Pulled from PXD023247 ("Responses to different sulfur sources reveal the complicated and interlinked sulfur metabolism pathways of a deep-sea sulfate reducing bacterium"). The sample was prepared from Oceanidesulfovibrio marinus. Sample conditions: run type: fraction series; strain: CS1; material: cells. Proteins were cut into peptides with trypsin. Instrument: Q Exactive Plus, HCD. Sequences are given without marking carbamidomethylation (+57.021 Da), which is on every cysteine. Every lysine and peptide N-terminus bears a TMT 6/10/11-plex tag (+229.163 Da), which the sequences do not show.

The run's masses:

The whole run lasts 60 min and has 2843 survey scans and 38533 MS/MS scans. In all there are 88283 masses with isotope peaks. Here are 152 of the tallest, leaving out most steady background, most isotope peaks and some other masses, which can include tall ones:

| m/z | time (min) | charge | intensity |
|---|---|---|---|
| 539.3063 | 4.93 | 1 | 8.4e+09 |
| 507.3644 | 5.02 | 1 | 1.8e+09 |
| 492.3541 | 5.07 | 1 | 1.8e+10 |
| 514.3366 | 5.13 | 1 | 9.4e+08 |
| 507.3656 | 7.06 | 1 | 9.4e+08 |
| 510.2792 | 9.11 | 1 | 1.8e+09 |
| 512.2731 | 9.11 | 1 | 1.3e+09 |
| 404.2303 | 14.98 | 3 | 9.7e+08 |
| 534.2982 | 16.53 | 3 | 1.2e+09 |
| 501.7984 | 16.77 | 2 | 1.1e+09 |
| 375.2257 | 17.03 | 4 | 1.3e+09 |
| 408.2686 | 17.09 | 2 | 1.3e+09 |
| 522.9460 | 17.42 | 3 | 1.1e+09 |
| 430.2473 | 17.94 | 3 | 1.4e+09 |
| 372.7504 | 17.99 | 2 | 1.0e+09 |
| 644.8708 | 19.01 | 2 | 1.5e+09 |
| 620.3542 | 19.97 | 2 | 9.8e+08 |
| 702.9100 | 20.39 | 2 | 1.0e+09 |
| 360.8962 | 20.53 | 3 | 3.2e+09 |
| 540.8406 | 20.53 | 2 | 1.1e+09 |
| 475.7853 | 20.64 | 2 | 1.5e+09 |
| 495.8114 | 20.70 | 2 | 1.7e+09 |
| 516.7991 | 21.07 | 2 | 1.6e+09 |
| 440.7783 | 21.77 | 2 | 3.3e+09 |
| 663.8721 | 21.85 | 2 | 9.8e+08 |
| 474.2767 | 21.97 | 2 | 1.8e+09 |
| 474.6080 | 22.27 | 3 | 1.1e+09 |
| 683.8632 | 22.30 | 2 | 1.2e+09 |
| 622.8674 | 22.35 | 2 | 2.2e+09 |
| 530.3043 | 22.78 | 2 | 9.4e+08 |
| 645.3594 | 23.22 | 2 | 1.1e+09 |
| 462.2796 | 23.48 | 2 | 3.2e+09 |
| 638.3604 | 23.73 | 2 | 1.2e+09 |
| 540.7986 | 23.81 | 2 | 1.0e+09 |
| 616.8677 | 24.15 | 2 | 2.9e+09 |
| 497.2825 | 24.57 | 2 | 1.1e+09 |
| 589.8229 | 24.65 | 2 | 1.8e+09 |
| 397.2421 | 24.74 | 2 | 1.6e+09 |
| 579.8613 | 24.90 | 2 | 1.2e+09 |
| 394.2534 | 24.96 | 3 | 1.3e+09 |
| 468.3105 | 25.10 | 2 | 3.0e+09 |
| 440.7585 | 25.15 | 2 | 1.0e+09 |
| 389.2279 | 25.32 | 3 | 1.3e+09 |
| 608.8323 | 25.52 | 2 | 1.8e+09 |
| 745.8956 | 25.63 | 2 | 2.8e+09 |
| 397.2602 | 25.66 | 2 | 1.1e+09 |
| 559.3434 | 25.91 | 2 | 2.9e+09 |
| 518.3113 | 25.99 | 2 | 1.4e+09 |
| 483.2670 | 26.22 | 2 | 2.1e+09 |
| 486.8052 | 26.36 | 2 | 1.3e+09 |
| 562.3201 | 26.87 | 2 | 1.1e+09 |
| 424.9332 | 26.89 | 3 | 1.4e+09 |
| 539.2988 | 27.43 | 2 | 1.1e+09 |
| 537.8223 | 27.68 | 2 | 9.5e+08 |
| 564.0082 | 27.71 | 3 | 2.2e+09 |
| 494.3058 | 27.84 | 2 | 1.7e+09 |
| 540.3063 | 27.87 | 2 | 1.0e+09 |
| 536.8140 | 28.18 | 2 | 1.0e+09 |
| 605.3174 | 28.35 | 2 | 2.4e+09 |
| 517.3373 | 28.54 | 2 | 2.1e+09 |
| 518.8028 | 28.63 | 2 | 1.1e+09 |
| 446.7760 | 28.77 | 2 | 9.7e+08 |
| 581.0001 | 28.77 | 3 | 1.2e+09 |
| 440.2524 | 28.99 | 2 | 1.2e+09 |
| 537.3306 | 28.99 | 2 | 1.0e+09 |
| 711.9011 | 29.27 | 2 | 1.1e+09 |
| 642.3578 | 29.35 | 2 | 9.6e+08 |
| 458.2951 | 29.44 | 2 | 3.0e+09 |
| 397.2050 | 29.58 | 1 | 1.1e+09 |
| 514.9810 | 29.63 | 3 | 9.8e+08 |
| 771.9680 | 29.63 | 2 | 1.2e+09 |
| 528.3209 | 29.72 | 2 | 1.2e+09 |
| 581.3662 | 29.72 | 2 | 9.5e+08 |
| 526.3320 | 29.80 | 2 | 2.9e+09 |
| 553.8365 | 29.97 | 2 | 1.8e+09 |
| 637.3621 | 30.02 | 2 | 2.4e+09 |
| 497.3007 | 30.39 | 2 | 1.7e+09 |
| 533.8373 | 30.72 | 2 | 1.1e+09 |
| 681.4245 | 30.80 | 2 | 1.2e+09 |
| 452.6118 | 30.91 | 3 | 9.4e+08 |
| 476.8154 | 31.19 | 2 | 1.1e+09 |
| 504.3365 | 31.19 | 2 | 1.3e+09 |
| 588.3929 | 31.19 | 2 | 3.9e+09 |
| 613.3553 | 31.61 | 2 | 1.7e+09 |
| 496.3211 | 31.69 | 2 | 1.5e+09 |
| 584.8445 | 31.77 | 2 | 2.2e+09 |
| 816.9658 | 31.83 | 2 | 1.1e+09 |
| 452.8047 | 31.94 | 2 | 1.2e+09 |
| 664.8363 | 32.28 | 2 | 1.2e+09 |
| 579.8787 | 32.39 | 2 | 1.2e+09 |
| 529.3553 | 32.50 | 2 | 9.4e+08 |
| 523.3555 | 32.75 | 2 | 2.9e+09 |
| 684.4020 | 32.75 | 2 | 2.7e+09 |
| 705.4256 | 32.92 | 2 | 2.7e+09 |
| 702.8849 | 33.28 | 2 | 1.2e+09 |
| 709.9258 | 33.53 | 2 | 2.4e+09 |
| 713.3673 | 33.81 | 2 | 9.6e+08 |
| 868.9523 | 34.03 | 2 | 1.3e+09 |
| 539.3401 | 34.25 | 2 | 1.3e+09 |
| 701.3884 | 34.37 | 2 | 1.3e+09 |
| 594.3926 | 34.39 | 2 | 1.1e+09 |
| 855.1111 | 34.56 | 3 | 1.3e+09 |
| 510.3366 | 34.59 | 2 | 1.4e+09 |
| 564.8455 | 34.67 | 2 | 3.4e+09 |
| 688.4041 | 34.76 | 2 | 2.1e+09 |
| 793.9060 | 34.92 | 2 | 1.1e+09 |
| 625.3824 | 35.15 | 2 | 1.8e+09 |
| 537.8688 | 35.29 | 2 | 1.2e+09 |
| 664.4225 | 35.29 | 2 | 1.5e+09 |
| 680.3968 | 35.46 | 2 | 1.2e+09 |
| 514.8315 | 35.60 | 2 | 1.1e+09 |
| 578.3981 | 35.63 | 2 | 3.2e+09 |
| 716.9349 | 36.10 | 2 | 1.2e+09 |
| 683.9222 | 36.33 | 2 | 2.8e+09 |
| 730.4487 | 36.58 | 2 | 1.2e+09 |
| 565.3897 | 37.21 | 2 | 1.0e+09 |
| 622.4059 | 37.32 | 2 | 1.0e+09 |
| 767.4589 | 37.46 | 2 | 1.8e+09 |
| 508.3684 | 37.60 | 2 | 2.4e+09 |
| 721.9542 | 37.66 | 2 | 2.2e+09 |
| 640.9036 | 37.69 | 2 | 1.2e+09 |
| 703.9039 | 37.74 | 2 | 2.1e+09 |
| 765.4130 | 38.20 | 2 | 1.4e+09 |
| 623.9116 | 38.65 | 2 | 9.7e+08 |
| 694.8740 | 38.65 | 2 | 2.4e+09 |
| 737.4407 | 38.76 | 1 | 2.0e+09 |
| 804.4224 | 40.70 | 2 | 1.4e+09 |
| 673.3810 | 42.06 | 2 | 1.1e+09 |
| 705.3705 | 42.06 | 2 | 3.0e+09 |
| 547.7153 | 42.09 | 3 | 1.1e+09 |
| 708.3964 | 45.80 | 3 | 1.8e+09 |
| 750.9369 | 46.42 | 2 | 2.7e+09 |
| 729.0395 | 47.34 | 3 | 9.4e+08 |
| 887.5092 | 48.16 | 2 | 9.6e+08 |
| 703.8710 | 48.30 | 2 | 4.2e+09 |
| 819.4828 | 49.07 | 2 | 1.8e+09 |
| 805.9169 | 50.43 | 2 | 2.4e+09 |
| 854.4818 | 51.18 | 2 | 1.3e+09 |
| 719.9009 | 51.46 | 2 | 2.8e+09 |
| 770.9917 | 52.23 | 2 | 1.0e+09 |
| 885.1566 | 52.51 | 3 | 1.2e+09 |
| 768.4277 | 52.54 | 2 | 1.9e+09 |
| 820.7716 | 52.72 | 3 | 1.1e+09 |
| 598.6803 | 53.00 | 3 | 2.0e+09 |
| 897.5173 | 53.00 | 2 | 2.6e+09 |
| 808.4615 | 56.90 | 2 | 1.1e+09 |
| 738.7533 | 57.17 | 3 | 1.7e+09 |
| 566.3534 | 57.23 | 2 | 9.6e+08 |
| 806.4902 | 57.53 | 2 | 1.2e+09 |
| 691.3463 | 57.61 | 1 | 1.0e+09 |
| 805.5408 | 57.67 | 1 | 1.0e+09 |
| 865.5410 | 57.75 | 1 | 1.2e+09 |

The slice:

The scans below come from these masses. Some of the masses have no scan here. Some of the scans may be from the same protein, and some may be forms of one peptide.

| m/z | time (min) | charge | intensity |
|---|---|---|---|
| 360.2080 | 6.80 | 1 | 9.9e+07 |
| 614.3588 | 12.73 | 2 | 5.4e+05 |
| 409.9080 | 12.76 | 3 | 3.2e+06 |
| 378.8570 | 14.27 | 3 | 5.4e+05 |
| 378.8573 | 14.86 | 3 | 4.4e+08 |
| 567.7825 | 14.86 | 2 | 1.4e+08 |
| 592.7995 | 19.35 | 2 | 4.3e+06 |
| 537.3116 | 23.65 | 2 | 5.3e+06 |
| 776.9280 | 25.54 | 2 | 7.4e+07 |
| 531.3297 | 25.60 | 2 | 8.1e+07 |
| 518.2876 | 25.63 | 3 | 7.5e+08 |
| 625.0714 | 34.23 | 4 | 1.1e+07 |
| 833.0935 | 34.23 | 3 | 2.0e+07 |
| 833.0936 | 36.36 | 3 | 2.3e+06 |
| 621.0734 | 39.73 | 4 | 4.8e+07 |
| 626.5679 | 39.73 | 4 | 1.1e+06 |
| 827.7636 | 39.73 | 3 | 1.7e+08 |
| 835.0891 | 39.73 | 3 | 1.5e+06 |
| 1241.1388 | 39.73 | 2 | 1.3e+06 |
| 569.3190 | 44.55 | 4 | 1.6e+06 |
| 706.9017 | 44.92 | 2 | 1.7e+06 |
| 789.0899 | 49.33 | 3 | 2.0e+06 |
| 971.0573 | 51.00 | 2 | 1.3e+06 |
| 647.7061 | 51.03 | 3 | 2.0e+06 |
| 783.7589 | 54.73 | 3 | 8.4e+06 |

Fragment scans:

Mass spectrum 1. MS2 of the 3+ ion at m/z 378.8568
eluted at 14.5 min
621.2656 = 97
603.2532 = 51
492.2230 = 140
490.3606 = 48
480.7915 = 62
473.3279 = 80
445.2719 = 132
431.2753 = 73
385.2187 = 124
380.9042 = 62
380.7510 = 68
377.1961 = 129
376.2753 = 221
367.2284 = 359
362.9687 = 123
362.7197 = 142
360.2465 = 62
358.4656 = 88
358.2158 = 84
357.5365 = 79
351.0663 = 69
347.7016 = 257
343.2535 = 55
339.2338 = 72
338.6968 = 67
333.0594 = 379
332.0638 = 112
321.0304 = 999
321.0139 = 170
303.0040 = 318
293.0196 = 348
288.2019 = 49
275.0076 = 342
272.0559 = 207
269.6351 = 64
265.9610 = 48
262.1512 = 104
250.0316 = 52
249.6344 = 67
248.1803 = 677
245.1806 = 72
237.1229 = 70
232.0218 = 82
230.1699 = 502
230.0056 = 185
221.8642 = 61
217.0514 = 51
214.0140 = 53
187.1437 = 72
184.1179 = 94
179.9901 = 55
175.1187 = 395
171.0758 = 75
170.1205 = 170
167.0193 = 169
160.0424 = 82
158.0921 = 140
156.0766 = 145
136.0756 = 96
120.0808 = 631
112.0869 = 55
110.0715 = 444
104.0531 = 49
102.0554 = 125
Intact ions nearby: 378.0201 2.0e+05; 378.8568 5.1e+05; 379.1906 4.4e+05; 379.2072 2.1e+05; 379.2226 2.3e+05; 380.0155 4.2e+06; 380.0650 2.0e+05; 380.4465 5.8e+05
Suggested sequence: HFEDAMR
Confidence in the match: 0.99
From: (Fe-S)-binding protein (DQK91_09065, A0A6P1ZGE9)
Assigned peaks: imm E = 102.0554 | imm M = 104.0531 | imm H = 110.0715 | imm R-NH3 = 112.0869 | imm F = 120.0808 | y1-NH3 = 158.0921 | y1 = 175.1187 | b1²⁺ = 184.1179 | whole tag = 230.1699 | a1 = 339.2338 | b1 = 367.2284 | y3 = 377.1961 | y4 = 492.2230 | y5-H2O = 603.2532 | y5 = 621.2656

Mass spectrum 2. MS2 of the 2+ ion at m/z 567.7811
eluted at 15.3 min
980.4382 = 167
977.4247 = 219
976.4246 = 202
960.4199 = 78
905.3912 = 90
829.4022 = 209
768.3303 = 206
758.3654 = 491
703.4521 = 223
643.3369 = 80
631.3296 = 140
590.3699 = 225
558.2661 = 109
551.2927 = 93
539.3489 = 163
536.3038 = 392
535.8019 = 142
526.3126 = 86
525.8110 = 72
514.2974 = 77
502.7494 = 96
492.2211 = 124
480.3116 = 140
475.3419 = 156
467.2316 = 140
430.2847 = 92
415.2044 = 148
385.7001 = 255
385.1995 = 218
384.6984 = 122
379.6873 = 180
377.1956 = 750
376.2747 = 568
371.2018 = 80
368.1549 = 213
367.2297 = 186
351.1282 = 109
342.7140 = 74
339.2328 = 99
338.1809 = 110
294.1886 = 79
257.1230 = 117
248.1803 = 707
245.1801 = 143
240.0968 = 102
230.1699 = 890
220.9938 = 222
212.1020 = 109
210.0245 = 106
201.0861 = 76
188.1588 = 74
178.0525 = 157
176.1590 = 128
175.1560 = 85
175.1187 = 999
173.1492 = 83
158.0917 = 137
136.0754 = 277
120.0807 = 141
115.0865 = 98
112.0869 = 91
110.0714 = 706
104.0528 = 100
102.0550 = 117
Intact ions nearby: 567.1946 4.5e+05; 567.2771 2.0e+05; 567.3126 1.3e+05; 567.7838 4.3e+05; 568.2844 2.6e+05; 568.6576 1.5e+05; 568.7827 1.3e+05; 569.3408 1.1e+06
Same neutral mass as scan 1, at another charge. Recurring here: scan 1's b1, y1, y3 and y4.
Suggested sequence: HFEDAMR
Confidence in the match: 0.99
From: (Fe-S)-binding protein (DQK91_09065, A0A6P1ZGE9)
Assigned peaks: imm E = 102.0550 | imm M = 104.0528 | imm H = 110.0714 | imm R-NH3 = 112.0869 | imm F = 120.0807 | y1-NH3 = 158.0917 | y1 = 175.1187 | whole tag = 230.1699 | a1 = 339.2328 | b1 = 367.2297 | y3 = 377.1956 | b4²⁺ = 379.6873 | b5²⁺ = 415.2044 | y4 = 492.2211 | b2 = 514.2974 | b3 = 643.3369 | b4 = 758.3654 | y6 = 768.3303 | b5 = 829.4022

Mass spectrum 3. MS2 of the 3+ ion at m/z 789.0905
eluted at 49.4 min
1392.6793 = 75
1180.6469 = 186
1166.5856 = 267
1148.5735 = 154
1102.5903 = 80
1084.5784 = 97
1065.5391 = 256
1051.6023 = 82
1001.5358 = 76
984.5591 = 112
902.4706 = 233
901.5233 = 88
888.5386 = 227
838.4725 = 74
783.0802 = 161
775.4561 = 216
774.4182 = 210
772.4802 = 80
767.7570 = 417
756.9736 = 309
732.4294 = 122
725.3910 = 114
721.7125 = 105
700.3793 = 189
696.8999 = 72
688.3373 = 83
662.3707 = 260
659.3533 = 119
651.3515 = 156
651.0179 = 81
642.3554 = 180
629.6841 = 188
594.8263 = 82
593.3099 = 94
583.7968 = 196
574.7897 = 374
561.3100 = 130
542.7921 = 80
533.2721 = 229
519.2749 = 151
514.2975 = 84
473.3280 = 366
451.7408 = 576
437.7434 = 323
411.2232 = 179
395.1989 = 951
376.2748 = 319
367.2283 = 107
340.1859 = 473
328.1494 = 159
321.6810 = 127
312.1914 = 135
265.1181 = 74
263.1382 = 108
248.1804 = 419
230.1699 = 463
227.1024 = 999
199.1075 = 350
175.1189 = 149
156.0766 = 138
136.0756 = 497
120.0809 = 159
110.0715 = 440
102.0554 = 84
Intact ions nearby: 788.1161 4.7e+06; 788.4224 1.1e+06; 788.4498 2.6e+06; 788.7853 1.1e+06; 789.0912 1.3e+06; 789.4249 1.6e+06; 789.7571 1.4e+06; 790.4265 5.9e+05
Suggested sequence: FLGDIIYEHM[Oxidation]EKPDAI
Confidence in the match: 0.99
From: (Fe-S)-binding protein (DQK91_09065, A0A6P1ZGE9)
Assigned peaks: imm E = 102.0554 | imm H = 110.0715 | imm F = 120.0809 | imm Y = 136.0756 | whole tag = 230.1699 | y8-CH4SO²⁺ = 561.3100 | y8²⁺ = 593.3099 | b9²⁺ = 659.3533 | b4 = 662.3707 | precursor-CH4SO³⁺ = 767.7570 | y5 = 772.4802 | b5 = 775.4561 | precursor-H2O³⁺ = 783.0802 | b6 = 888.5386 | y6 = 901.5233 | y7-CH4SO = 984.5591 | b7 = 1051.6023 | b8 = 1180.6469

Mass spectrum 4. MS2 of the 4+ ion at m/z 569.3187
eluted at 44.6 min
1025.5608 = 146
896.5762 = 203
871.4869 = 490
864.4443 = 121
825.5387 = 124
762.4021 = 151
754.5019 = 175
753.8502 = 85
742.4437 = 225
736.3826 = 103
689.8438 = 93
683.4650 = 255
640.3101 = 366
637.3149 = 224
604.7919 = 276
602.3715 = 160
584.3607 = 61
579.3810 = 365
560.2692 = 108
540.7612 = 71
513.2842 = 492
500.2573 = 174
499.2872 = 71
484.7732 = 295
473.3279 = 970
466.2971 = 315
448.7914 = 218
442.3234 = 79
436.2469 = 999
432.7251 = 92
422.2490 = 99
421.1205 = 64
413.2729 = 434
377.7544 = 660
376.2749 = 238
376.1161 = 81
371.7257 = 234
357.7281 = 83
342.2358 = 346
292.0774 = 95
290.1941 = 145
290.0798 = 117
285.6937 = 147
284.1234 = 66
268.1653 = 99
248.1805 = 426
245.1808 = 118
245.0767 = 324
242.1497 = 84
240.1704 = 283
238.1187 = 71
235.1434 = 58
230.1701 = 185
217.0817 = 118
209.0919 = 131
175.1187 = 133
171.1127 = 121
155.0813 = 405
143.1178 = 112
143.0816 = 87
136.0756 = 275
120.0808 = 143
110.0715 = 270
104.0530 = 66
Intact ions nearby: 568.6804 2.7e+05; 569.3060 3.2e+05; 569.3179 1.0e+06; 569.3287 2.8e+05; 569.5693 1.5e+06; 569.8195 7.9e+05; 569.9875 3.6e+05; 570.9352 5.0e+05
Suggested sequence: LVQLAAAVAAGSEGAVHSHTR
Confidence in the match: 0.99
From: Carboxymuconolactone decarboxylase family protein (DQK91_14315, A0A6P1ZH65)
Assigned peaks: imm H = 110.0715 | y1 = 175.1187 | whole tag = 230.1701 | int(AAV) = 242.1497 | y8²⁺ = 432.7251 | b2 = 442.3234 | y4 = 500.2573 | y10²⁺ = 540.7612 | y11-H2O²⁺ = 560.2692 | y12²⁺ = 604.7919 | y5 = 637.3149 | y13²⁺ = 640.3101 | b4 = 683.4650 | y14²⁺ = 689.8438 | y6 = 736.3826 | b5 = 754.5019 | b6 = 825.5387 | y8 = 864.4443 | b7 = 896.5762

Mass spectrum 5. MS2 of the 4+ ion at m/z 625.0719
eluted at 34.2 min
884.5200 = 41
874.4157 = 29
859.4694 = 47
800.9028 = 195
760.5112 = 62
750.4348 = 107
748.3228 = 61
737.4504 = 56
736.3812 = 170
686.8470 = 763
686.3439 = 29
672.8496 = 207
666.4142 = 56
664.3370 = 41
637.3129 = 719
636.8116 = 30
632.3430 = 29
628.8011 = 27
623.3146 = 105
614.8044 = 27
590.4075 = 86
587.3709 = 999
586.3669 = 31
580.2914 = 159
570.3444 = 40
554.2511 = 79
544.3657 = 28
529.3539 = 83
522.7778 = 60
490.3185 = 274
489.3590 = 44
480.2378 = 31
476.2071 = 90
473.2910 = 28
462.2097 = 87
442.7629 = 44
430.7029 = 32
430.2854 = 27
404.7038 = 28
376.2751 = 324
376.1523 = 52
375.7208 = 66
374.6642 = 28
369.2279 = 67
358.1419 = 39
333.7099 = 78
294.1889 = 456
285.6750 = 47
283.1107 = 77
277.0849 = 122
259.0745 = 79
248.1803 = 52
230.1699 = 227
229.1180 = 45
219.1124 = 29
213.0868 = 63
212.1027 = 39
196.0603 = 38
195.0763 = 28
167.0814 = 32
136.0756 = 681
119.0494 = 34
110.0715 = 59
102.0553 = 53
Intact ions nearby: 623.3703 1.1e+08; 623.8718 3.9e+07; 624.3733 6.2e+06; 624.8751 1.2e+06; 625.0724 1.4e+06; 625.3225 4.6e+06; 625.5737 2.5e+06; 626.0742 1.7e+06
Suggested sequence: TVVHAFCDNVVEM[Oxidation]YPNK
Confidence in the match: 0.99
From: (Fe-S)-binding protein (DQK91_09065, A0A6P1ZGE9)
Assigned peaks: imm E = 102.0553 | imm H = 110.0715 | imm Y = 136.0756 | int(PN) = 212.1027 | int(AF) = 219.1124 | int(VE) = 229.1180 | whole tag = 230.1699 | int(EM[Oxidation]-H2O) = 259.0745 | int(EM[Oxidation]) = 277.0849 | y3-NH3²⁺ = 285.6750 | y3²⁺ = 294.1889 | b4²⁺ = 333.7099 | int(VEM[Oxidation]-H2O) = 358.1419 | b5²⁺ = 369.2279 | y4²⁺ = 375.7208 | int(VEM[Oxidation]) = 376.1523 | y1 = 376.2751 | b2 = 430.2854 | b6²⁺ = 442.7629 | y2-NH3 = 473.2910 | y2 = 490.3185 | b7²⁺ = 522.7778 | b3 = 529.3539 | y3-NH3 = 570.3444 | b8²⁺ = 580.2914 | y3 = 587.3709 | b9-NH3²⁺ = 628.8011 | b9²⁺ = 637.3129 | b4 = 666.4142 | b10²⁺ = 686.8470 | b11²⁺ = 736.3812 | b5 = 737.4504 | y4 = 750.4348 | b12²⁺ = 800.9028 | b13²⁺ = 874.4157 | b6 = 884.5200

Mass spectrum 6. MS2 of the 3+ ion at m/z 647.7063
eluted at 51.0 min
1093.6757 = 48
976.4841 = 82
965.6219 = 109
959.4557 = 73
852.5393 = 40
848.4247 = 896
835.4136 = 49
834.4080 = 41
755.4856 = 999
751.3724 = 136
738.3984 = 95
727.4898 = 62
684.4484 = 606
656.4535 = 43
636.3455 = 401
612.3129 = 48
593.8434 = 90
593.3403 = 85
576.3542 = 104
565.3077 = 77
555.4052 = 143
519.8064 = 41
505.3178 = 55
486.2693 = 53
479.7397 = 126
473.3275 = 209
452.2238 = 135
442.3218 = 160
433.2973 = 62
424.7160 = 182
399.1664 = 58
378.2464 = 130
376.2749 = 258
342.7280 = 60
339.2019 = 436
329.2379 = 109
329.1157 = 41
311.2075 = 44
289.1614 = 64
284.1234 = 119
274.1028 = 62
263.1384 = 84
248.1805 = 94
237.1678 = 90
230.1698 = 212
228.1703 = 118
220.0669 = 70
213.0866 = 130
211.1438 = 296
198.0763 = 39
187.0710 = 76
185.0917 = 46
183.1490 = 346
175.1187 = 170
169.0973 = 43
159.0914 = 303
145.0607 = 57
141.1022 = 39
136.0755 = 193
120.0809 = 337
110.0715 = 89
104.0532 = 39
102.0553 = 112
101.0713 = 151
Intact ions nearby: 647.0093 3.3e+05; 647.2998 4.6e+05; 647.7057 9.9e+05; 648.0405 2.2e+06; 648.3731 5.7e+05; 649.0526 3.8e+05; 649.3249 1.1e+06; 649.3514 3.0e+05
Suggested sequence: VLLEAPLQPDALYNR
Confidence in the match: 0.99
From: Uncharacterized protein (DQK91_17615, A0A6P1ZE14)
Assigned peaks: imm Q = 101.0713 | imm E = 102.0553 | imm Y = 136.0755 | int(AP-CO) = 141.1022 | int(AP) = 169.0973 | y1 = 175.1187 | int(PL-CO) = 183.1490 | int(PD-CO) = 185.0917 | int(DA) = 187.0710 | int(PL) = 211.1438 | int(PD) = 213.0866 | whole tag = 230.1698 | int(PDA) = 284.1234 | y2 = 289.1614 | b1 = 329.2379 | int(PLQ) = 339.2019 | y7²⁺ = 424.7160 | b2 = 442.3218 | y3 = 452.2238 | y8-H2O²⁺ = 479.7397 | b3 = 555.4052 | y4 = 565.3077 | y5 = 636.3455 | a4 = 656.4535 | b4 = 684.4484 | a5 = 727.4898 | y6 = 751.3724 | b5 = 755.4856 | y7 = 848.4247 | b6 = 852.5393 | y8-NH3 = 959.4557 | b7 = 965.6219 | y8 = 976.4841 | b8 = 1093.6757

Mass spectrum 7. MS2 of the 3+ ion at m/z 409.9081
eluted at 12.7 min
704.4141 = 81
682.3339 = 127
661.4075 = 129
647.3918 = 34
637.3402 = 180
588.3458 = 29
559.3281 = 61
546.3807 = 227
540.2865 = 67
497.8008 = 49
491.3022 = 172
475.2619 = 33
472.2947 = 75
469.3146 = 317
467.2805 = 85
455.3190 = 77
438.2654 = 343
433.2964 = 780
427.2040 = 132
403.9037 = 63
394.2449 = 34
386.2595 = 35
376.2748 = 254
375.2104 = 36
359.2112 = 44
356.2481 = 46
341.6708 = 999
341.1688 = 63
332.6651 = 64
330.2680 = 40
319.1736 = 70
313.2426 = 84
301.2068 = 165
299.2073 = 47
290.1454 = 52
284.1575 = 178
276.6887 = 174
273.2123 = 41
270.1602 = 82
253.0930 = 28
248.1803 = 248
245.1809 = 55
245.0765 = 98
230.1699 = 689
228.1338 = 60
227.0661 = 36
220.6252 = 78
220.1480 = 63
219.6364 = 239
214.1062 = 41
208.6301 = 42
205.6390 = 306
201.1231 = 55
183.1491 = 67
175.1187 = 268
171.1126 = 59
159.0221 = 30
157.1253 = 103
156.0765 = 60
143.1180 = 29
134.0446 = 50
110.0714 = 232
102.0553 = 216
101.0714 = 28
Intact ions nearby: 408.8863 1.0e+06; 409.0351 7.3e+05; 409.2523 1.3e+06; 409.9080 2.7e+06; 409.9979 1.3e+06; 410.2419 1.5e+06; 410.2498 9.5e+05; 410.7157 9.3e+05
Suggested sequence: AHEDLGK
Confidence in the match: 0.99
From: Carboxymuconolactone decarboxylase family protein (DQK91_14315, A0A6P1ZH65)
Assigned peaks: imm E = 102.0553 | imm H = 110.0714 | int(LG-CO) = 143.1180 | int(LG) = 171.1126 | b2²⁺ = 219.6364 | int(ED-H2O) = 227.0661 | whole tag = 230.1699 | int(ED) = 245.0765 | a1 = 273.2123 | b3²⁺ = 284.1575 | b1 = 301.2068 | b4-H2O²⁺ = 332.6651 | b4²⁺ = 341.6708 | y1 = 376.2748 | precursor-H2O³⁺ = 403.9037 | y2 = 433.2964 | b2 = 438.2654 | y3 = 546.3807 | y4 = 661.4075 | b4 = 682.3339

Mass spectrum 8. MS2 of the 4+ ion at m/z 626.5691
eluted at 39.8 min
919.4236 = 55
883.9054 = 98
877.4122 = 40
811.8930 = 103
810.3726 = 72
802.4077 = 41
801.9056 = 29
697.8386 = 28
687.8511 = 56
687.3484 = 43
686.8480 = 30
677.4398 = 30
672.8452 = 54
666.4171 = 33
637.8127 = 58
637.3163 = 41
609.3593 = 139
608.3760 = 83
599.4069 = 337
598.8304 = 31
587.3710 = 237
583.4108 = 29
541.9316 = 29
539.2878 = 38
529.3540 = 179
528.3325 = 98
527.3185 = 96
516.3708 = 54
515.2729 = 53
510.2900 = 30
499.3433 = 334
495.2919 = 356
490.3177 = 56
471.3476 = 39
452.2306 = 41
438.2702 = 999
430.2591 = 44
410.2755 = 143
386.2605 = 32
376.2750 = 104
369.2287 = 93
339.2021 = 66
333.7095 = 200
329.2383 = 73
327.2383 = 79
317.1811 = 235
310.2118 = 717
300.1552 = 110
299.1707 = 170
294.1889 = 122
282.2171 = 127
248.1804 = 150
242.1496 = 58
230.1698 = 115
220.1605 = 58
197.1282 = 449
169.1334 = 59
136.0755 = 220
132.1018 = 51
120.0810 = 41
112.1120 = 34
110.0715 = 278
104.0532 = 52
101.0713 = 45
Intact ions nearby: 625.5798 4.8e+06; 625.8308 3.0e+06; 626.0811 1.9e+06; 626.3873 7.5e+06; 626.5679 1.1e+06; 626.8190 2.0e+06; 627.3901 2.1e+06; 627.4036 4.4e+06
Relative to scan 5, the neutral mass is about 5.99 Da heavier. Shared peaks include scan 5's b4²⁺, b5²⁺, b9²⁺, b10²⁺, y1, y2, y3 and y3²⁺. Shifted by that mass, divided by the ion's charge: that scan's b13²⁺ to 877.4122.
Suggested sequence: TVVHAFCDNVVEMYPNK, carrying a sodium ion in place of a proton (+21.982 Da) at an undetermined site
Confidence in the match: 0.90
From: (Fe-S)-binding protein (DQK91_09065, A0A6P1ZGE9)
Assigned peaks: imm M = 104.0532 | imm H = 110.0715 | imm F = 120.0810 | imm Y = 136.0755 | whole tag = 230.1698 | y3²⁺ = 294.1889 | b4²⁺ = 333.7095 | b5²⁺ = 369.2287 | y1 = 376.2750 | y2 = 490.3177 | b3 = 529.3540 | y3 = 587.3710 | b9²⁺ = 637.3163 | b9²⁺+i = 637.8127 | b4 = 666.4171 | y9²⁺ = 672.8452 | b10²⁺ = 686.8480 | b10²⁺+i = 687.3484 | b10²⁺+2i = 687.8511 | y11²⁺ = 810.3726 | b12²⁺ = 811.8930 | b13²⁺ = 877.4122 | y12²⁺ = 883.9054 | y13²⁺ = 919.4236

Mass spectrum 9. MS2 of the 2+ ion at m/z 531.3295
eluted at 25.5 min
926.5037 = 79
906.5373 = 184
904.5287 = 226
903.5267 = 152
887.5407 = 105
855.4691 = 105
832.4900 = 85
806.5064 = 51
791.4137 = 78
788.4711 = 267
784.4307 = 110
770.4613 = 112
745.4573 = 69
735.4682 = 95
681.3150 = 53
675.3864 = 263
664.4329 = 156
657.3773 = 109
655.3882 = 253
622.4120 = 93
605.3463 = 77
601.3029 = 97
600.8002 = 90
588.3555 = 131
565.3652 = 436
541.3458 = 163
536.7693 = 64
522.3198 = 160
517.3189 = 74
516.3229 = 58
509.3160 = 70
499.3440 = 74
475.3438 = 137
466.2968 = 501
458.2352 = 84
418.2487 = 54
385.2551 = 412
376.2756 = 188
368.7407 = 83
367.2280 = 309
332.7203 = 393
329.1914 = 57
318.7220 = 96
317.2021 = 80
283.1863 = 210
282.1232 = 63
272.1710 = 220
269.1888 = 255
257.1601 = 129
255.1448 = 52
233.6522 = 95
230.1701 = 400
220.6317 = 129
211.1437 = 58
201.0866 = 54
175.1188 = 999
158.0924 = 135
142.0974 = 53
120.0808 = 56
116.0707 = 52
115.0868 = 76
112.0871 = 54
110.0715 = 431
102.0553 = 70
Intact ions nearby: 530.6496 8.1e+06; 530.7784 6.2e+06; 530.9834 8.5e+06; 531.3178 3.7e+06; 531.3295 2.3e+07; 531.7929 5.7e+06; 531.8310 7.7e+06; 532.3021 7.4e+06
Suggested sequence: STVASLVR
Confidence in the match: 0.99
From: Adenylyl-sulfate kinase (DQK91_09400, A0A6P1ZGY6)
Assigned peaks: imm R-NH3 = 112.0871 | y1-NH3 = 158.0924 | y1 = 175.1188 | whole tag = 230.1701 | y2-NH3 = 257.1601 | b1 = 317.2021 | b2 = 418.2487 | b3 = 517.3189 | precursor-H2O²⁺ = 522.3198 | b4 = 588.3555 | b5-H2O = 657.3773 | b5 = 675.3864 | y7 = 745.4573 | b6-H2O = 770.4613 | b6 = 788.4711 | b7 = 887.5407

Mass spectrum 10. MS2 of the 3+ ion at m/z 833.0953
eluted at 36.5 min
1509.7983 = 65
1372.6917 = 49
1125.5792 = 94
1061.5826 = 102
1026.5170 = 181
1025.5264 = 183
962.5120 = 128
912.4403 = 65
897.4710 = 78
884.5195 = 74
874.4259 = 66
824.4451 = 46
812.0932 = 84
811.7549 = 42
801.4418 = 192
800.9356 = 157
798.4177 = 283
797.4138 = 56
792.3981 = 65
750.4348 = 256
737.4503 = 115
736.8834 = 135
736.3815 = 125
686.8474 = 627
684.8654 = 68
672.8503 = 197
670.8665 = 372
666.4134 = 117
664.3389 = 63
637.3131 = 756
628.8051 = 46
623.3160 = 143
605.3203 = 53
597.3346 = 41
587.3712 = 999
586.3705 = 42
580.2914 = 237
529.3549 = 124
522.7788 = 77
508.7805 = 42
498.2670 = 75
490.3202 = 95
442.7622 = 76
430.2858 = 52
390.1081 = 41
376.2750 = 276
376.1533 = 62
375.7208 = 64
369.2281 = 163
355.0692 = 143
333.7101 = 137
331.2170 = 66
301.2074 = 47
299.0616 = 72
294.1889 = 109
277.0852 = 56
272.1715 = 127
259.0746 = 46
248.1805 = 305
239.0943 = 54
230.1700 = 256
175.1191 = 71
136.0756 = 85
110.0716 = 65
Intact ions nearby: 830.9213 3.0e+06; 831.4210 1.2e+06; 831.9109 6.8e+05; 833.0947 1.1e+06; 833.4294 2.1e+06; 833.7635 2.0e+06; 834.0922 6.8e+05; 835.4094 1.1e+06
Same neutral mass as scan 5, at another charge, but 2 min later. Recurring here: that scan's b11²⁺, b13²⁺, y1, y2, y3, y3²⁺, y4 and y4²⁺.
Suggested sequence: TVVHAFCDNVVEM[Oxidation]YPNK
Confidence in the match: 0.99
From: (Fe-S)-binding protein (DQK91_09065, A0A6P1ZGE9)
Assigned peaks: imm H = 110.0716 | imm Y = 136.0756 | whole tag = 230.1700 | int(EM[Oxidation]-H2O) = 259.0746 | int(EM[Oxidation]) = 277.0852 | y3²⁺ = 294.1889 | b1 = 331.2170 | b4²⁺ = 333.7101 | b5²⁺ = 369.2281 | y4²⁺ = 375.7208 | int(VEM[Oxidation]) = 376.1533 | y1 = 376.2750 | int(CDN) = 390.1081 | b2 = 430.2858 | b6²⁺ = 442.7622 | y2 = 490.3202 | b7²⁺ = 522.7788 | b3 = 529.3549 | b8²⁺ = 580.2914 | y3 = 587.3712 | b9-NH3²⁺ = 628.8051 | b9²⁺ = 637.3131 | b4 = 666.4134 | b10²⁺ = 686.8474 | b11²⁺ = 736.3815 | b11²⁺+i = 736.8834 | b5 = 737.4503 | y4 = 750.4348 | precursor-CH4SO³⁺ = 811.7549 | precursor-CH4SO³⁺+i = 812.0932 | b13²⁺ = 874.4259 | b6 = 884.5195 | y5 = 897.4710 | y6-CH4SO = 962.5120 | y6 = 1026.5170 | y7-CH4SO = 1061.5826 | y7 = 1125.5792 | b10 = 1372.6917

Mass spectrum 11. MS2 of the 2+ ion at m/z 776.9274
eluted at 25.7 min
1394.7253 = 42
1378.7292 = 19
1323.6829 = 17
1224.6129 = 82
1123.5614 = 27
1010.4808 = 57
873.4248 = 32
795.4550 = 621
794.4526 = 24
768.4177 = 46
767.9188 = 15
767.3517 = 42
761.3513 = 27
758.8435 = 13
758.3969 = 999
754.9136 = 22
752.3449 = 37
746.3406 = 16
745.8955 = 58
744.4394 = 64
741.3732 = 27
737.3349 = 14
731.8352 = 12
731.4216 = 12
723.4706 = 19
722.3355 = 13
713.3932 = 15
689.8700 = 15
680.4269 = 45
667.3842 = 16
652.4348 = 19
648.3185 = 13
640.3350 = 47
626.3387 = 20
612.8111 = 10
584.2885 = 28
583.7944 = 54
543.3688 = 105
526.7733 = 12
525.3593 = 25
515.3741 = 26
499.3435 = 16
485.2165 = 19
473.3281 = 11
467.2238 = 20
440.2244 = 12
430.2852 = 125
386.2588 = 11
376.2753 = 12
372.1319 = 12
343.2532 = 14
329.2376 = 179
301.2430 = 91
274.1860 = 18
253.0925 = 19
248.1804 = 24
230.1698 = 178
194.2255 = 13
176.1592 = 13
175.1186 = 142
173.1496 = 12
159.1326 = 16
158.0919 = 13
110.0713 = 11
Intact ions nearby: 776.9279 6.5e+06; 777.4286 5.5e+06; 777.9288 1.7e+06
Suggested sequence: VTIHDPCNIVR
Confidence in the match: 0.99
From: (Fe-S)-binding protein (DQK91_09065, A0A6P1ZGE9)
Assigned peaks: imm H = 110.0713 | y1-NH3 = 158.0919 | y1 = 175.1186 | whole tag = 230.1698 | int(HD) = 253.0925 | y2 = 274.1860 | a1 = 301.2430 | b1 = 329.2376 | int(PCN) = 372.1319 | b2 = 430.2852 | int(TIHD) = 467.2238 | int(PCNI) = 485.2165 | a3 = 515.3741 | b3-H2O = 525.3593 | b7²⁺ = 526.7733 | b3 = 543.3688 | b8²⁺ = 583.7944 | int(PCNIV) = 584.2885 | y10²⁺ = 612.8111 | b9²⁺ = 640.3350 | a4 = 652.4348 | b4 = 680.4269 | b10²⁺ = 689.8700 | y6-NH3 = 741.3732 | y6 = 758.3969 | precursor-H2O²⁺ = 767.9188 | precursor-NH3²⁺ = 768.4177 | b5 = 795.4550 | y7 = 873.4248 | y8 = 1010.4808 | y9 = 1123.5614 | y10 = 1224.6129 | b10 = 1378.7292

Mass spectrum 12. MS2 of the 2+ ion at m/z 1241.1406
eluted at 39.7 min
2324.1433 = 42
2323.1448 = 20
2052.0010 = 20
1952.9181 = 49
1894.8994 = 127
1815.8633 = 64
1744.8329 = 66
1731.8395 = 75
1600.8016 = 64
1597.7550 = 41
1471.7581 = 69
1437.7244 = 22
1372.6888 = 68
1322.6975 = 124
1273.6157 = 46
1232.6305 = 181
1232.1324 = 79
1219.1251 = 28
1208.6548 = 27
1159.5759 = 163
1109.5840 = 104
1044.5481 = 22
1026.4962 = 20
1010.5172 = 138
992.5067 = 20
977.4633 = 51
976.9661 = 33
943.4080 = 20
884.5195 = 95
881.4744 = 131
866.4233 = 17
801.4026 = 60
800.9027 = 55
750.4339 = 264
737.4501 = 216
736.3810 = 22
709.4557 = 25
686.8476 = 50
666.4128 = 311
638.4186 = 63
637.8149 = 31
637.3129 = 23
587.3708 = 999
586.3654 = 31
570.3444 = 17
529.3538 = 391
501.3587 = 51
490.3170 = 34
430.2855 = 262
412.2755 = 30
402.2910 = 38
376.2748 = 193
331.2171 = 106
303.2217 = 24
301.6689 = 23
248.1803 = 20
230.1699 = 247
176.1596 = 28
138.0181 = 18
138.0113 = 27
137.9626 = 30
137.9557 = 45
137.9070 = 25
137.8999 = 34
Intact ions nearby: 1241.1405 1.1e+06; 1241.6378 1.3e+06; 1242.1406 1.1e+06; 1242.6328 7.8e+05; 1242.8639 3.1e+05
Relative to scan 5, this peptide measures about 15.99 Da lighter. The peaks in common include that scan's b9²⁺, b10²⁺, b11²⁺, b12²⁺, y1, y2, y3 and y4. Moved by the same mass, divided by the ion's charge: scan 5's b13²⁺ to 866.4233.
Suggested sequence: TVVHAFCDNVVEMYPNK
Confidence in the match: 0.99
From: (Fe-S)-binding protein (DQK91_09065, A0A6P1ZGE9)
Assigned peaks: whole tag = 230.1699 | a1 = 303.2217 | b1 = 331.2171 | y1 = 376.2748 | a2 = 402.2910 | b2-H2O = 412.2755 | b2 = 430.2855 | y2 = 490.3170 | a3 = 501.3587 | b3 = 529.3538 | y3-NH3 = 570.3444 | y3 = 587.3708 | b9²⁺ = 637.3129 | b9²⁺+i = 637.8149 | a4 = 638.4186 | b4 = 666.4128 | b10²⁺ = 686.8476 | a5 = 709.4557 | b11²⁺ = 736.3810 | b5 = 737.4501 | y4 = 750.4339 | b12²⁺ = 800.9027 | b12²⁺+i = 801.4026 | b13²⁺ = 866.4233 | y5 = 881.4744 | b6 = 884.5195 | y14²⁺ = 976.9661 | y14²⁺+i = 977.4633 | y6-H2O = 992.5067 | y6 = 1010.5172 | y15²⁺ = 1026.4962 | b7 = 1044.5481 | y7 = 1109.5840 | b8 = 1159.5759 | y8 = 1208.6548 | precursor-H2O²⁺ = 1232.1324 | precursor-NH3²⁺ = 1232.6305 | b9 = 1273.6157 | y9 = 1322.6975 | b10 = 1372.6888 | y10 = 1437.7244 | b11 = 1471.7581 | y11 = 1597.7550 | b12 = 1600.8016 | b13 = 1731.8395 | y12 = 1744.8329 | y13 = 1815.8633 | b14 = 1894.8994 | y14 = 1952.9181 | y15 = 2052.0010

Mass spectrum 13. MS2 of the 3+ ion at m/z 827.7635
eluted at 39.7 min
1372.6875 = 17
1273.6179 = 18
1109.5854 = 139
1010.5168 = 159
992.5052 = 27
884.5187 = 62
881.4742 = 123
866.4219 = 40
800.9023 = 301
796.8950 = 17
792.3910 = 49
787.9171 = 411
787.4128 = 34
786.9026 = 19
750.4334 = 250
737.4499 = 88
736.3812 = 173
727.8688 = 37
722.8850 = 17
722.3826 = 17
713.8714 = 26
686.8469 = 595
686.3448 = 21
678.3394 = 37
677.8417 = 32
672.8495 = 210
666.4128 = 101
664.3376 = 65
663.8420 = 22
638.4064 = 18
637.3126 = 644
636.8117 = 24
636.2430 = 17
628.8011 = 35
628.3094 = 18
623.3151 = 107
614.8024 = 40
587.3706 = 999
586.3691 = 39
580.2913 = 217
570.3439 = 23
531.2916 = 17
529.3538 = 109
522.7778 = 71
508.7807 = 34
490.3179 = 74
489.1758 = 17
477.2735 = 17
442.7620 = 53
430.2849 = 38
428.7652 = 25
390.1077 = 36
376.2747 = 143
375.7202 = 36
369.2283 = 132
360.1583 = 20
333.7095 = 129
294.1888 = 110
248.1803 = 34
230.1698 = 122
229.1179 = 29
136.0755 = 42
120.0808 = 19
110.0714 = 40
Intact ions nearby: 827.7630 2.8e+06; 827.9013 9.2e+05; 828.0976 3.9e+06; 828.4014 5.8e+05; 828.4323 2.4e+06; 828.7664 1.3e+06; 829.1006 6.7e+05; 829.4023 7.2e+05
Same neutral mass as scan 12, in a different charge state and at about the same time. Shared peaks include scan 12's b13²⁺, y1, y2, y3, y4, y5, y6 and y7.
Suggested sequence: TVVHAFCDNVVEMYPNK
Confidence in the match: 0.99
From: (Fe-S)-binding protein (DQK91_09065, A0A6P1ZGE9)
Assigned peaks: imm H = 110.0714 | imm F = 120.0808 | imm Y = 136.0755 | int(VE) = 229.1179 | whole tag = 230.1698 | y3²⁺ = 294.1888 | b4²⁺ = 333.7095 | int(VEM) = 360.1583 | b5²⁺ = 369.2283 | y4²⁺ = 375.7202 | y1 = 376.2747 | int(CDN) = 390.1077 | b2 = 430.2849 | b6²⁺ = 442.7620 | int(CDNV) = 489.1758 | y2 = 490.3179 | b7²⁺ = 522.7778 | b3 = 529.3538 | y3-NH3 = 570.3439 | b8²⁺ = 580.2913 | y3 = 587.3706 | b9-H2O²⁺ = 628.3094 | b9-NH3²⁺ = 628.8011 | b9²⁺ = 637.3126 | b4 = 666.4128 | b10-H2O²⁺ = 677.8417 | b10-NH3²⁺ = 678.3394 | b10²⁺ = 686.8469 | b11-NH3²⁺ = 727.8688 | b11²⁺ = 736.3812 | b5 = 737.4499 | y4 = 750.4334 | b12-NH3²⁺ = 792.3910 | b12²⁺ = 800.9023 | b13²⁺ = 866.4219 | y5 = 881.4742 | b6 = 884.5187 | y6-H2O = 992.5052 | y6 = 1010.5168 | y7 = 1109.5854 | b9 = 1273.6179 | b10 = 1372.6875

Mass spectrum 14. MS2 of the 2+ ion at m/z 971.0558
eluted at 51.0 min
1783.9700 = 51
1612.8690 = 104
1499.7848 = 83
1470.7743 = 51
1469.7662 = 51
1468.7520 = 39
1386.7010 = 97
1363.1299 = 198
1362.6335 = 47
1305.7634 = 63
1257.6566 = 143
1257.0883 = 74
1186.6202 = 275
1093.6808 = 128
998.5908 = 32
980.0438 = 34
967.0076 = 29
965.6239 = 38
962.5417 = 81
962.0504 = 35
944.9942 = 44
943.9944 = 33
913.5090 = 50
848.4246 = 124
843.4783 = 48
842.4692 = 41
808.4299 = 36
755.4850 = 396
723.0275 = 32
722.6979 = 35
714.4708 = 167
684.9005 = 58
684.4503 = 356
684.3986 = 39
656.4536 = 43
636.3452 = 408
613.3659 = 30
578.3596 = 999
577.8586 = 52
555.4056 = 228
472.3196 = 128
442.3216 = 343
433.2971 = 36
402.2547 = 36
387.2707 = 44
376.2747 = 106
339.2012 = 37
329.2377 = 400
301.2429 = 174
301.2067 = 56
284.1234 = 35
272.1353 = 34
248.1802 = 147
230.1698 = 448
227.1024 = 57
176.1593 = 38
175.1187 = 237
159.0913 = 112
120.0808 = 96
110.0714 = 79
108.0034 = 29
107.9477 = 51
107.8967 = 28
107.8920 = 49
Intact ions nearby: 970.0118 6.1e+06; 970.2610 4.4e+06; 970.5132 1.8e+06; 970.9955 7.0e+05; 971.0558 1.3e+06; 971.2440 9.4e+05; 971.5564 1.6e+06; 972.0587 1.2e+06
The same neutral mass as scan 6, at another charge and at about the same time. Recurring here: that scan's b3, b4, b5, b7, b8, y1, y5 and y7.
Suggested sequence: VLLEAPLQPDALYNR
Confidence in the match: 0.99
From: Uncharacterized protein (DQK91_17615, A0A6P1ZE14)
Assigned peaks: y1 = 175.1187 | whole tag = 230.1698 | y2-NH3 = 272.1353 | int(PDA) = 284.1234 | a1 = 301.2429 | b1 = 329.2377 | int(PLQ) = 339.2012 | b2 = 442.3216 | b3 = 555.4056 | y5 = 636.3452 | a4 = 656.4536 | b4 = 684.4503 | b5 = 755.4850 | y7 = 848.4246 | precursor-H2O²⁺ = 962.0504 | precursor-NH3²⁺ = 962.5417 | b7 = 965.6239 | b8 = 1093.6808 | y10 = 1186.6202 | y11 = 1257.6566 | b10 = 1305.7634 | y12 = 1386.7010 | y13 = 1499.7848 | y14 = 1612.8690

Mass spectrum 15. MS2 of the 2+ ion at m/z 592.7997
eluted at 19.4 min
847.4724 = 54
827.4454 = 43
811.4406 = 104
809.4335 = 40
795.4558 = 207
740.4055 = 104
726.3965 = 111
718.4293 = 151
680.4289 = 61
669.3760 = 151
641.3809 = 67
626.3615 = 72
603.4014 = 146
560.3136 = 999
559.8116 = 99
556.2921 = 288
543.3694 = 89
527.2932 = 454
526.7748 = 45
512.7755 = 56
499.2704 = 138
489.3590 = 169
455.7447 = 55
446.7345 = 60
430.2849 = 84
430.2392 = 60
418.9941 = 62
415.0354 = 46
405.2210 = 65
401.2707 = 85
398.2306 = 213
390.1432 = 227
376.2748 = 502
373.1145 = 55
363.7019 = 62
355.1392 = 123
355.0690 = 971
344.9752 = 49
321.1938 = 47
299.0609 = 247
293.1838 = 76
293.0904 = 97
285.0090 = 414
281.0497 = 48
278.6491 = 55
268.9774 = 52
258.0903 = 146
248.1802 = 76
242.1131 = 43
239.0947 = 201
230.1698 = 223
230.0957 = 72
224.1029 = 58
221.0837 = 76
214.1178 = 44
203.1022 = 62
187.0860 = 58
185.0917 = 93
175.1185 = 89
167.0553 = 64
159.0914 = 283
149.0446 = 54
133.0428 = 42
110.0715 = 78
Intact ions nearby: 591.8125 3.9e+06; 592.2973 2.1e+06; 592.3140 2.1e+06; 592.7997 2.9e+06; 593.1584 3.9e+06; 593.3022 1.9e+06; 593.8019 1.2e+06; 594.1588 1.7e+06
Relative to scan 11, the neutral mass is about 368.26 Da lighter. The peaks in common include scan 11's b2, b3, b4, b5 and b7²⁺. Shifted by that mass: that scan's y6 to 390.1432 (y3 here).
Suggested sequence: VTIHDPCN
Confidence in the match: 0.80
Lower-ranked matches: something else (confidence 0.20)
From: (Fe-S)-binding protein (DQK91_09065, A0A6P1ZGE9), if the peptide is right
Assigned peaks: imm H = 110.0715 | imm C(cam) = 133.0428 | whole tag = 230.1698 | y2 = 293.0904 | y3-NH3 = 373.1145 | y3 = 390.1432 | b5²⁺ = 398.2306 | b2 = 430.2849 | b7²⁺ = 526.7748 | b3 = 543.3694 | b4 = 680.4289 | b5 = 795.4558

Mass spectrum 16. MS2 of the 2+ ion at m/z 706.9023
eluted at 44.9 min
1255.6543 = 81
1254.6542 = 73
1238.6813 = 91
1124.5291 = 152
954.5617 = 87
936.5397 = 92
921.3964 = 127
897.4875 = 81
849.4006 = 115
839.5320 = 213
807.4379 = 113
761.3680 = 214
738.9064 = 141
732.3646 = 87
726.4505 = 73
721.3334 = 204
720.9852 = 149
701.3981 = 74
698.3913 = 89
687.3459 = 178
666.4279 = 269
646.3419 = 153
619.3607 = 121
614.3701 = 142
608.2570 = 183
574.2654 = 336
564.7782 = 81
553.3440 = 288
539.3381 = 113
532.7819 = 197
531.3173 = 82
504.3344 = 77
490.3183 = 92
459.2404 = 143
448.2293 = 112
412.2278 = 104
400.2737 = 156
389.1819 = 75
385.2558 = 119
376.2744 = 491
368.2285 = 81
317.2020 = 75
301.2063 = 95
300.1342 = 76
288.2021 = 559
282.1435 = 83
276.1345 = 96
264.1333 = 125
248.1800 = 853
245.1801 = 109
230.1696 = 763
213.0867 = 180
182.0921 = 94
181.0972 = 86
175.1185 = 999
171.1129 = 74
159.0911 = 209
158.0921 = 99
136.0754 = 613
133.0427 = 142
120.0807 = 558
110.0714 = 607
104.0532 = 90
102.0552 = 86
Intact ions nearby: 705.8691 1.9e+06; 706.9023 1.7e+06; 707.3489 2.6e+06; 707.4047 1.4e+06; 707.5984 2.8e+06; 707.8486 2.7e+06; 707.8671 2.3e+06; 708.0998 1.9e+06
Suggested sequence: NDDIPLLLDR
Confidence in the match: 0.99
From: Fis family transcriptional regulator (DQK91_02510, A0A6P1ZM12)
Assigned peaks: y1-NH3 = 158.0921 | y1 = 175.1185 | whole tag = 230.1696 | b2 = 459.2404 | b3 = 574.2654 | b4 = 687.3459 | precursor-NH3²⁺ = 698.3913 | y6 = 726.4505 | y7 = 839.5320 | b6 = 897.4875 | y8 = 954.5617 | b9 = 1238.6813

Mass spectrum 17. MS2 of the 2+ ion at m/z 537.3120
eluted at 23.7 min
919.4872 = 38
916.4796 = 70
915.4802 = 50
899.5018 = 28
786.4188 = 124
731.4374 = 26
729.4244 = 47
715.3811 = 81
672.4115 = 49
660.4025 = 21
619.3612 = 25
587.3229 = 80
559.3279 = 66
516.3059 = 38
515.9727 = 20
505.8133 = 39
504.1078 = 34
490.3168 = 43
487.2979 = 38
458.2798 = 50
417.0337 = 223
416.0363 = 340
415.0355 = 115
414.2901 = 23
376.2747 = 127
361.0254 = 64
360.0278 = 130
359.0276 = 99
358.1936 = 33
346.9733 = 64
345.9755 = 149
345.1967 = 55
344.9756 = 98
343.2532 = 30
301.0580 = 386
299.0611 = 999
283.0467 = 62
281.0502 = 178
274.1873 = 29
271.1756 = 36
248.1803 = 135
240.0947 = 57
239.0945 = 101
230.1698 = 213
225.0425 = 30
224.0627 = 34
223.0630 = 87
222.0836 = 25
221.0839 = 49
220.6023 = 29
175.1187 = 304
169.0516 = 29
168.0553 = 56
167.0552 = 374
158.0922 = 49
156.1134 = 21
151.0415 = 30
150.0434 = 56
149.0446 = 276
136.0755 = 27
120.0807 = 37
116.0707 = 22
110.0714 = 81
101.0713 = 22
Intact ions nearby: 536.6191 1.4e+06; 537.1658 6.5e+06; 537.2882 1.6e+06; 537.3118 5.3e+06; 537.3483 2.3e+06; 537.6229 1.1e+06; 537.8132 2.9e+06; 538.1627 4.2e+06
Suggested sequence: DLEQAIR
Confidence in the match: 0.98
From: Fis family transcriptional regulator (DQK91_02510, A0A6P1ZM12)
Assigned peaks: imm Q = 101.0713 | y1-NH3 = 158.0922 | y1 = 175.1187 | whole tag = 230.1698 | y2-NH3 = 271.1756 | b1 = 345.1967 | b2 = 458.2798 | y4 = 487.2979 | a3 = 559.3279 | b3 = 587.3229 | b4 = 715.3811 | y6 = 729.4244 | b5 = 786.4188 | b6 = 899.5018

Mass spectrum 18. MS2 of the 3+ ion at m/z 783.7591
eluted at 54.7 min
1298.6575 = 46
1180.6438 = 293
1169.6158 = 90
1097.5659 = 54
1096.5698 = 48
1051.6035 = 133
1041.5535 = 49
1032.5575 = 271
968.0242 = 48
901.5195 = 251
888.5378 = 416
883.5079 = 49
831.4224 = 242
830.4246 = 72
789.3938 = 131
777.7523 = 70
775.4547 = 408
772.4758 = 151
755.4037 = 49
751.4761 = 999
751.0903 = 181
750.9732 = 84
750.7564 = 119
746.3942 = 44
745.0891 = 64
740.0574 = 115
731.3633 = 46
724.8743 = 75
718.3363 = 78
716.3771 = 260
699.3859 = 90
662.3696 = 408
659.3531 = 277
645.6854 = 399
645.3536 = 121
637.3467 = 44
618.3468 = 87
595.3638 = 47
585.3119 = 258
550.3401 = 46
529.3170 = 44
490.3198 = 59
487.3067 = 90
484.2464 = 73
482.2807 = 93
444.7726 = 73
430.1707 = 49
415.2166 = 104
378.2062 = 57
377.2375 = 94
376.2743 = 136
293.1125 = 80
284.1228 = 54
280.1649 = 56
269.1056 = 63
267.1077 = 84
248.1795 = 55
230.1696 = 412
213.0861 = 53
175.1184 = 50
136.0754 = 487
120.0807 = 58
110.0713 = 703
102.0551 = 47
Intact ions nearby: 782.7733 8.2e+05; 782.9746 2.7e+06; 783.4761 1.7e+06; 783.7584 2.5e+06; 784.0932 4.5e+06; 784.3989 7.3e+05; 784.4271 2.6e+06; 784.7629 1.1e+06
Relative to scan 3, the neutral mass is about 15.99 Da lighter. The peaks in common include that scan's b4, b5, b6, b7, b8, b9²⁺, y5 and y6. Moved by the same mass, divided by the ion's charge: scan 3's y8²⁺ to 585.3119.
Suggested sequence: FLGDIIYEHMEKPDAI
Confidence in the match: 0.99
From: (Fe-S)-binding protein (DQK91_09065, A0A6P1ZGE9)
Assigned peaks: imm E = 102.0551 | imm H = 110.0713 | imm F = 120.0807 | imm Y = 136.0754 | int(PD) = 213.0861 | whole tag = 230.1696 | int(EH) = 267.1077 | int(HM) = 269.1056 | int(PDA) = 284.1228 | int(YE) = 293.1125 | b1 = 377.2375 | y4 = 415.2166 | int(YEH) = 430.1707 | int(EK) = 487.3067 | b2 = 490.3198 | y8²⁺ = 585.3119 | int(MEK) = 618.3468 | b9²⁺ = 659.3531 | b4 = 662.3696 | int(EKPD) = 699.3859 | b10²⁺ = 724.8743 | y10²⁺ = 731.3633 | int(HMEK) = 755.4037 | y5 = 772.4758 | b5 = 775.4547 | precursor-H2O³⁺ = 777.7523 | b11²⁺ = 789.3938 | y6-H2O = 883.5079 | b6 = 888.5378 | y6 = 901.5195 | b12²⁺ = 968.0242 | y7 = 1032.5575 | b7 = 1051.6035 | y8 = 1169.6158 | b8 = 1180.6438 | y9 = 1298.6575

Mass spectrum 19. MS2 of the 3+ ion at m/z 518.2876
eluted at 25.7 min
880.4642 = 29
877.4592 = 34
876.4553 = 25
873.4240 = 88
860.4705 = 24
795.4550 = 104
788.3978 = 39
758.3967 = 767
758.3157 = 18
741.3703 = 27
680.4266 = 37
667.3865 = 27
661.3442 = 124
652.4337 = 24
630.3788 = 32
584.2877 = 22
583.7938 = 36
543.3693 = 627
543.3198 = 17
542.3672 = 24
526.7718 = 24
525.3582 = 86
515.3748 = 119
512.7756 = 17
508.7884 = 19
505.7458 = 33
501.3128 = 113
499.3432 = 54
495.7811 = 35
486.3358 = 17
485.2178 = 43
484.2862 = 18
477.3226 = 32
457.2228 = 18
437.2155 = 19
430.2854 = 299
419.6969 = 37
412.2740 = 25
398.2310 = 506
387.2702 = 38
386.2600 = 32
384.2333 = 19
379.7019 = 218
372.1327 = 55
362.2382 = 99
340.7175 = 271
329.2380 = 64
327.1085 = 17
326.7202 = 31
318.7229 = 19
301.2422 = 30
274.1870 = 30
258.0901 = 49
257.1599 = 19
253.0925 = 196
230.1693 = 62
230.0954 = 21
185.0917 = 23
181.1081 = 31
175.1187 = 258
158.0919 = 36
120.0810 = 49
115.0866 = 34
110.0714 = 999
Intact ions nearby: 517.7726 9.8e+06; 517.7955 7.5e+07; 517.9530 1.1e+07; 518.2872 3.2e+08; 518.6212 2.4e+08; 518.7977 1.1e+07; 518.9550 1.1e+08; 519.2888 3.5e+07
Same neutral mass as scan 11, at another charge and at about the same time. Shared peaks include scan 11's b4, b5, b7²⁺, b8²⁺, y1, y2, y6 and y7.
Suggested sequence: VTIHDPCNIVR
Confidence in the match: 0.99
From: (Fe-S)-binding protein (DQK91_09065, A0A6P1ZGE9)
Assigned peaks: imm H = 110.0714 | y1-NH3 = 158.0919 | y1 = 175.1187 | int(PC-CO) = 230.0954 | whole tag = 230.1693 | int(HD) = 253.0925 | y2-NH3 = 257.1599 | int(PC) = 258.0901 | y2 = 274.1870 | a1 = 301.2422 | b1 = 329.2380 | b4²⁺ = 340.7175 | int(PCN) = 372.1327 | y6²⁺ = 379.7019 | y3 = 387.2702 | b5²⁺ = 398.2310 | b2-H2O = 412.2740 | b2 = 430.2854 | y7²⁺ = 437.2155 | y4-NH3 = 484.2862 | int(PCNI) = 485.2178 | y4 = 501.3128 | y8²⁺ = 505.7458 | a3 = 515.3748 | b3-H2O = 525.3582 | b7²⁺ = 526.7718 | b3 = 543.3693 | b8²⁺ = 583.7938 | int(PCNIV) = 584.2877 | a4 = 652.4337 | y5 = 661.3442 | b4 = 680.4266 | y6-NH3 = 741.3703 | y6 = 758.3967 | b5 = 795.4550 | y7 = 873.4240

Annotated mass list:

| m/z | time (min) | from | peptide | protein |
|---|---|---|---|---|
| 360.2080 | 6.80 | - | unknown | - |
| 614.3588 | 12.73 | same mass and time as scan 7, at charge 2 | AHEDLGK | Carboxymuconolactone decarboxylase family protein (A0A6P1ZH65) |
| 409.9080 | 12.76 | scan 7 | AHEDLGK | Carboxymuconolactone decarboxylase family protein (A0A6P1ZH65) |
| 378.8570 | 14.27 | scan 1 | HFEDAMR | (Fe-S)-binding protein (A0A6P1ZGE9) |
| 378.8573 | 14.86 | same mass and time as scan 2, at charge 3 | HFEDAMR | (Fe-S)-binding protein (A0A6P1ZGE9) |
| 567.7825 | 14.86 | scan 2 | HFEDAMR | (Fe-S)-binding protein (A0A6P1ZGE9) |
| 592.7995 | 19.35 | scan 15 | VTIHDPCN (uncertain) | (Fe-S)-binding protein (A0A6P1ZGE9), if the peptide is right |
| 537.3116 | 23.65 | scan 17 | DLEQAIR | Fis family transcriptional regulator (A0A6P1ZM12) |
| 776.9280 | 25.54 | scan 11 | VTIHDPCNIVR | (Fe-S)-binding protein (A0A6P1ZGE9) |
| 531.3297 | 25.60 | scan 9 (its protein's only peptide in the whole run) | STVASLVR | Adenylyl-sulfate kinase (A0A6P1ZGY6) (rests on one peptide) |
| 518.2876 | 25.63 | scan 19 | VTIHDPCNIVR | (Fe-S)-binding protein (A0A6P1ZGE9) |
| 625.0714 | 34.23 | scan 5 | TVVHAFCDNVVEM[Oxidation]YPNK | (Fe-S)-binding protein (A0A6P1ZGE9) |
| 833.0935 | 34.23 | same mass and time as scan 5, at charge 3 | TVVHAFCDNVVEM[Oxidation]YPNK | (Fe-S)-binding protein (A0A6P1ZGE9) |
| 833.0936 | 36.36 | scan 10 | TVVHAFCDNVVEM[Oxidation]YPNK | (Fe-S)-binding protein (A0A6P1ZGE9) |
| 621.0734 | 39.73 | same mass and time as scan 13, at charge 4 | TVVHAFCDNVVEMYPNK | (Fe-S)-binding protein (A0A6P1ZGE9) |
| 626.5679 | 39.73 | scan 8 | TVVHAFCDNVVEMYPNK with a sodium ion in place of a proton (+21.982 Da) (unlocalised) | (Fe-S)-binding protein (A0A6P1ZGE9) |
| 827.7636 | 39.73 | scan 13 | TVVHAFCDNVVEMYPNK | (Fe-S)-binding protein (A0A6P1ZGE9) |
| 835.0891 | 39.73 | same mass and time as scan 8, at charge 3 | TVVHAFCDNVVEMYPNK and a sodium ion in place of a proton (+21.982 Da), position not fixed by the fragments | (Fe-S)-binding protein (A0A6P1ZGE9) |
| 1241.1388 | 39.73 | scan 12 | TVVHAFCDNVVEMYPNK | (Fe-S)-binding protein (A0A6P1ZGE9) |
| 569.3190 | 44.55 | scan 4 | LVQLAAAVAAGSEGAVHSHTR | Carboxymuconolactone decarboxylase family protein (A0A6P1ZH65) |
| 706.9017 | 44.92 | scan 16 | NDDIPLLLDR | Fis family transcriptional regulator (A0A6P1ZM12) |
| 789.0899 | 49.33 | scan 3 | FLGDIIYEHM[Oxidation]EKPDAI | (Fe-S)-binding protein (A0A6P1ZGE9) |
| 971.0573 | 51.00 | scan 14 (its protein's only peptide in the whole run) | VLLEAPLQPDALYNR | Uncharacterized protein (A0A6P1ZE14) (rests on one peptide) |
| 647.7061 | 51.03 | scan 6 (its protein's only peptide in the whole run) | VLLEAPLQPDALYNR | Uncharacterized protein (A0A6P1ZE14) (rests on one peptide) |
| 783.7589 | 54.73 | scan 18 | FLGDIIYEHMEKPDAI | (Fe-S)-binding protein (A0A6P1ZGE9) |

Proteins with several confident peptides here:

- Scans 1, 2, 3, 5, 8, 10, 11, 12, 13, 18 and 19: 4 peptides of (Fe-S)-binding protein (DQK91_09065, A0A6P1ZGE9). These scans cover residues 265-271, 332-342, 352-368 and 436-451 of its 451 residues. Scan 15 may belong here too.
- Scans 4 and 7: 2 peptides of Carboxymuconolactone decarboxylase family protein (DQK91_14315, A0A6P1ZH65). These scans cover residues 21-27 and 42-62 of its 105 residues.
- Scans 16 and 17: 2 peptides of Fis family transcriptional regulator (DQK91_02510, A0A6P1ZM12). These scans cover residues 342-348 and 374-383 of its 512 residues.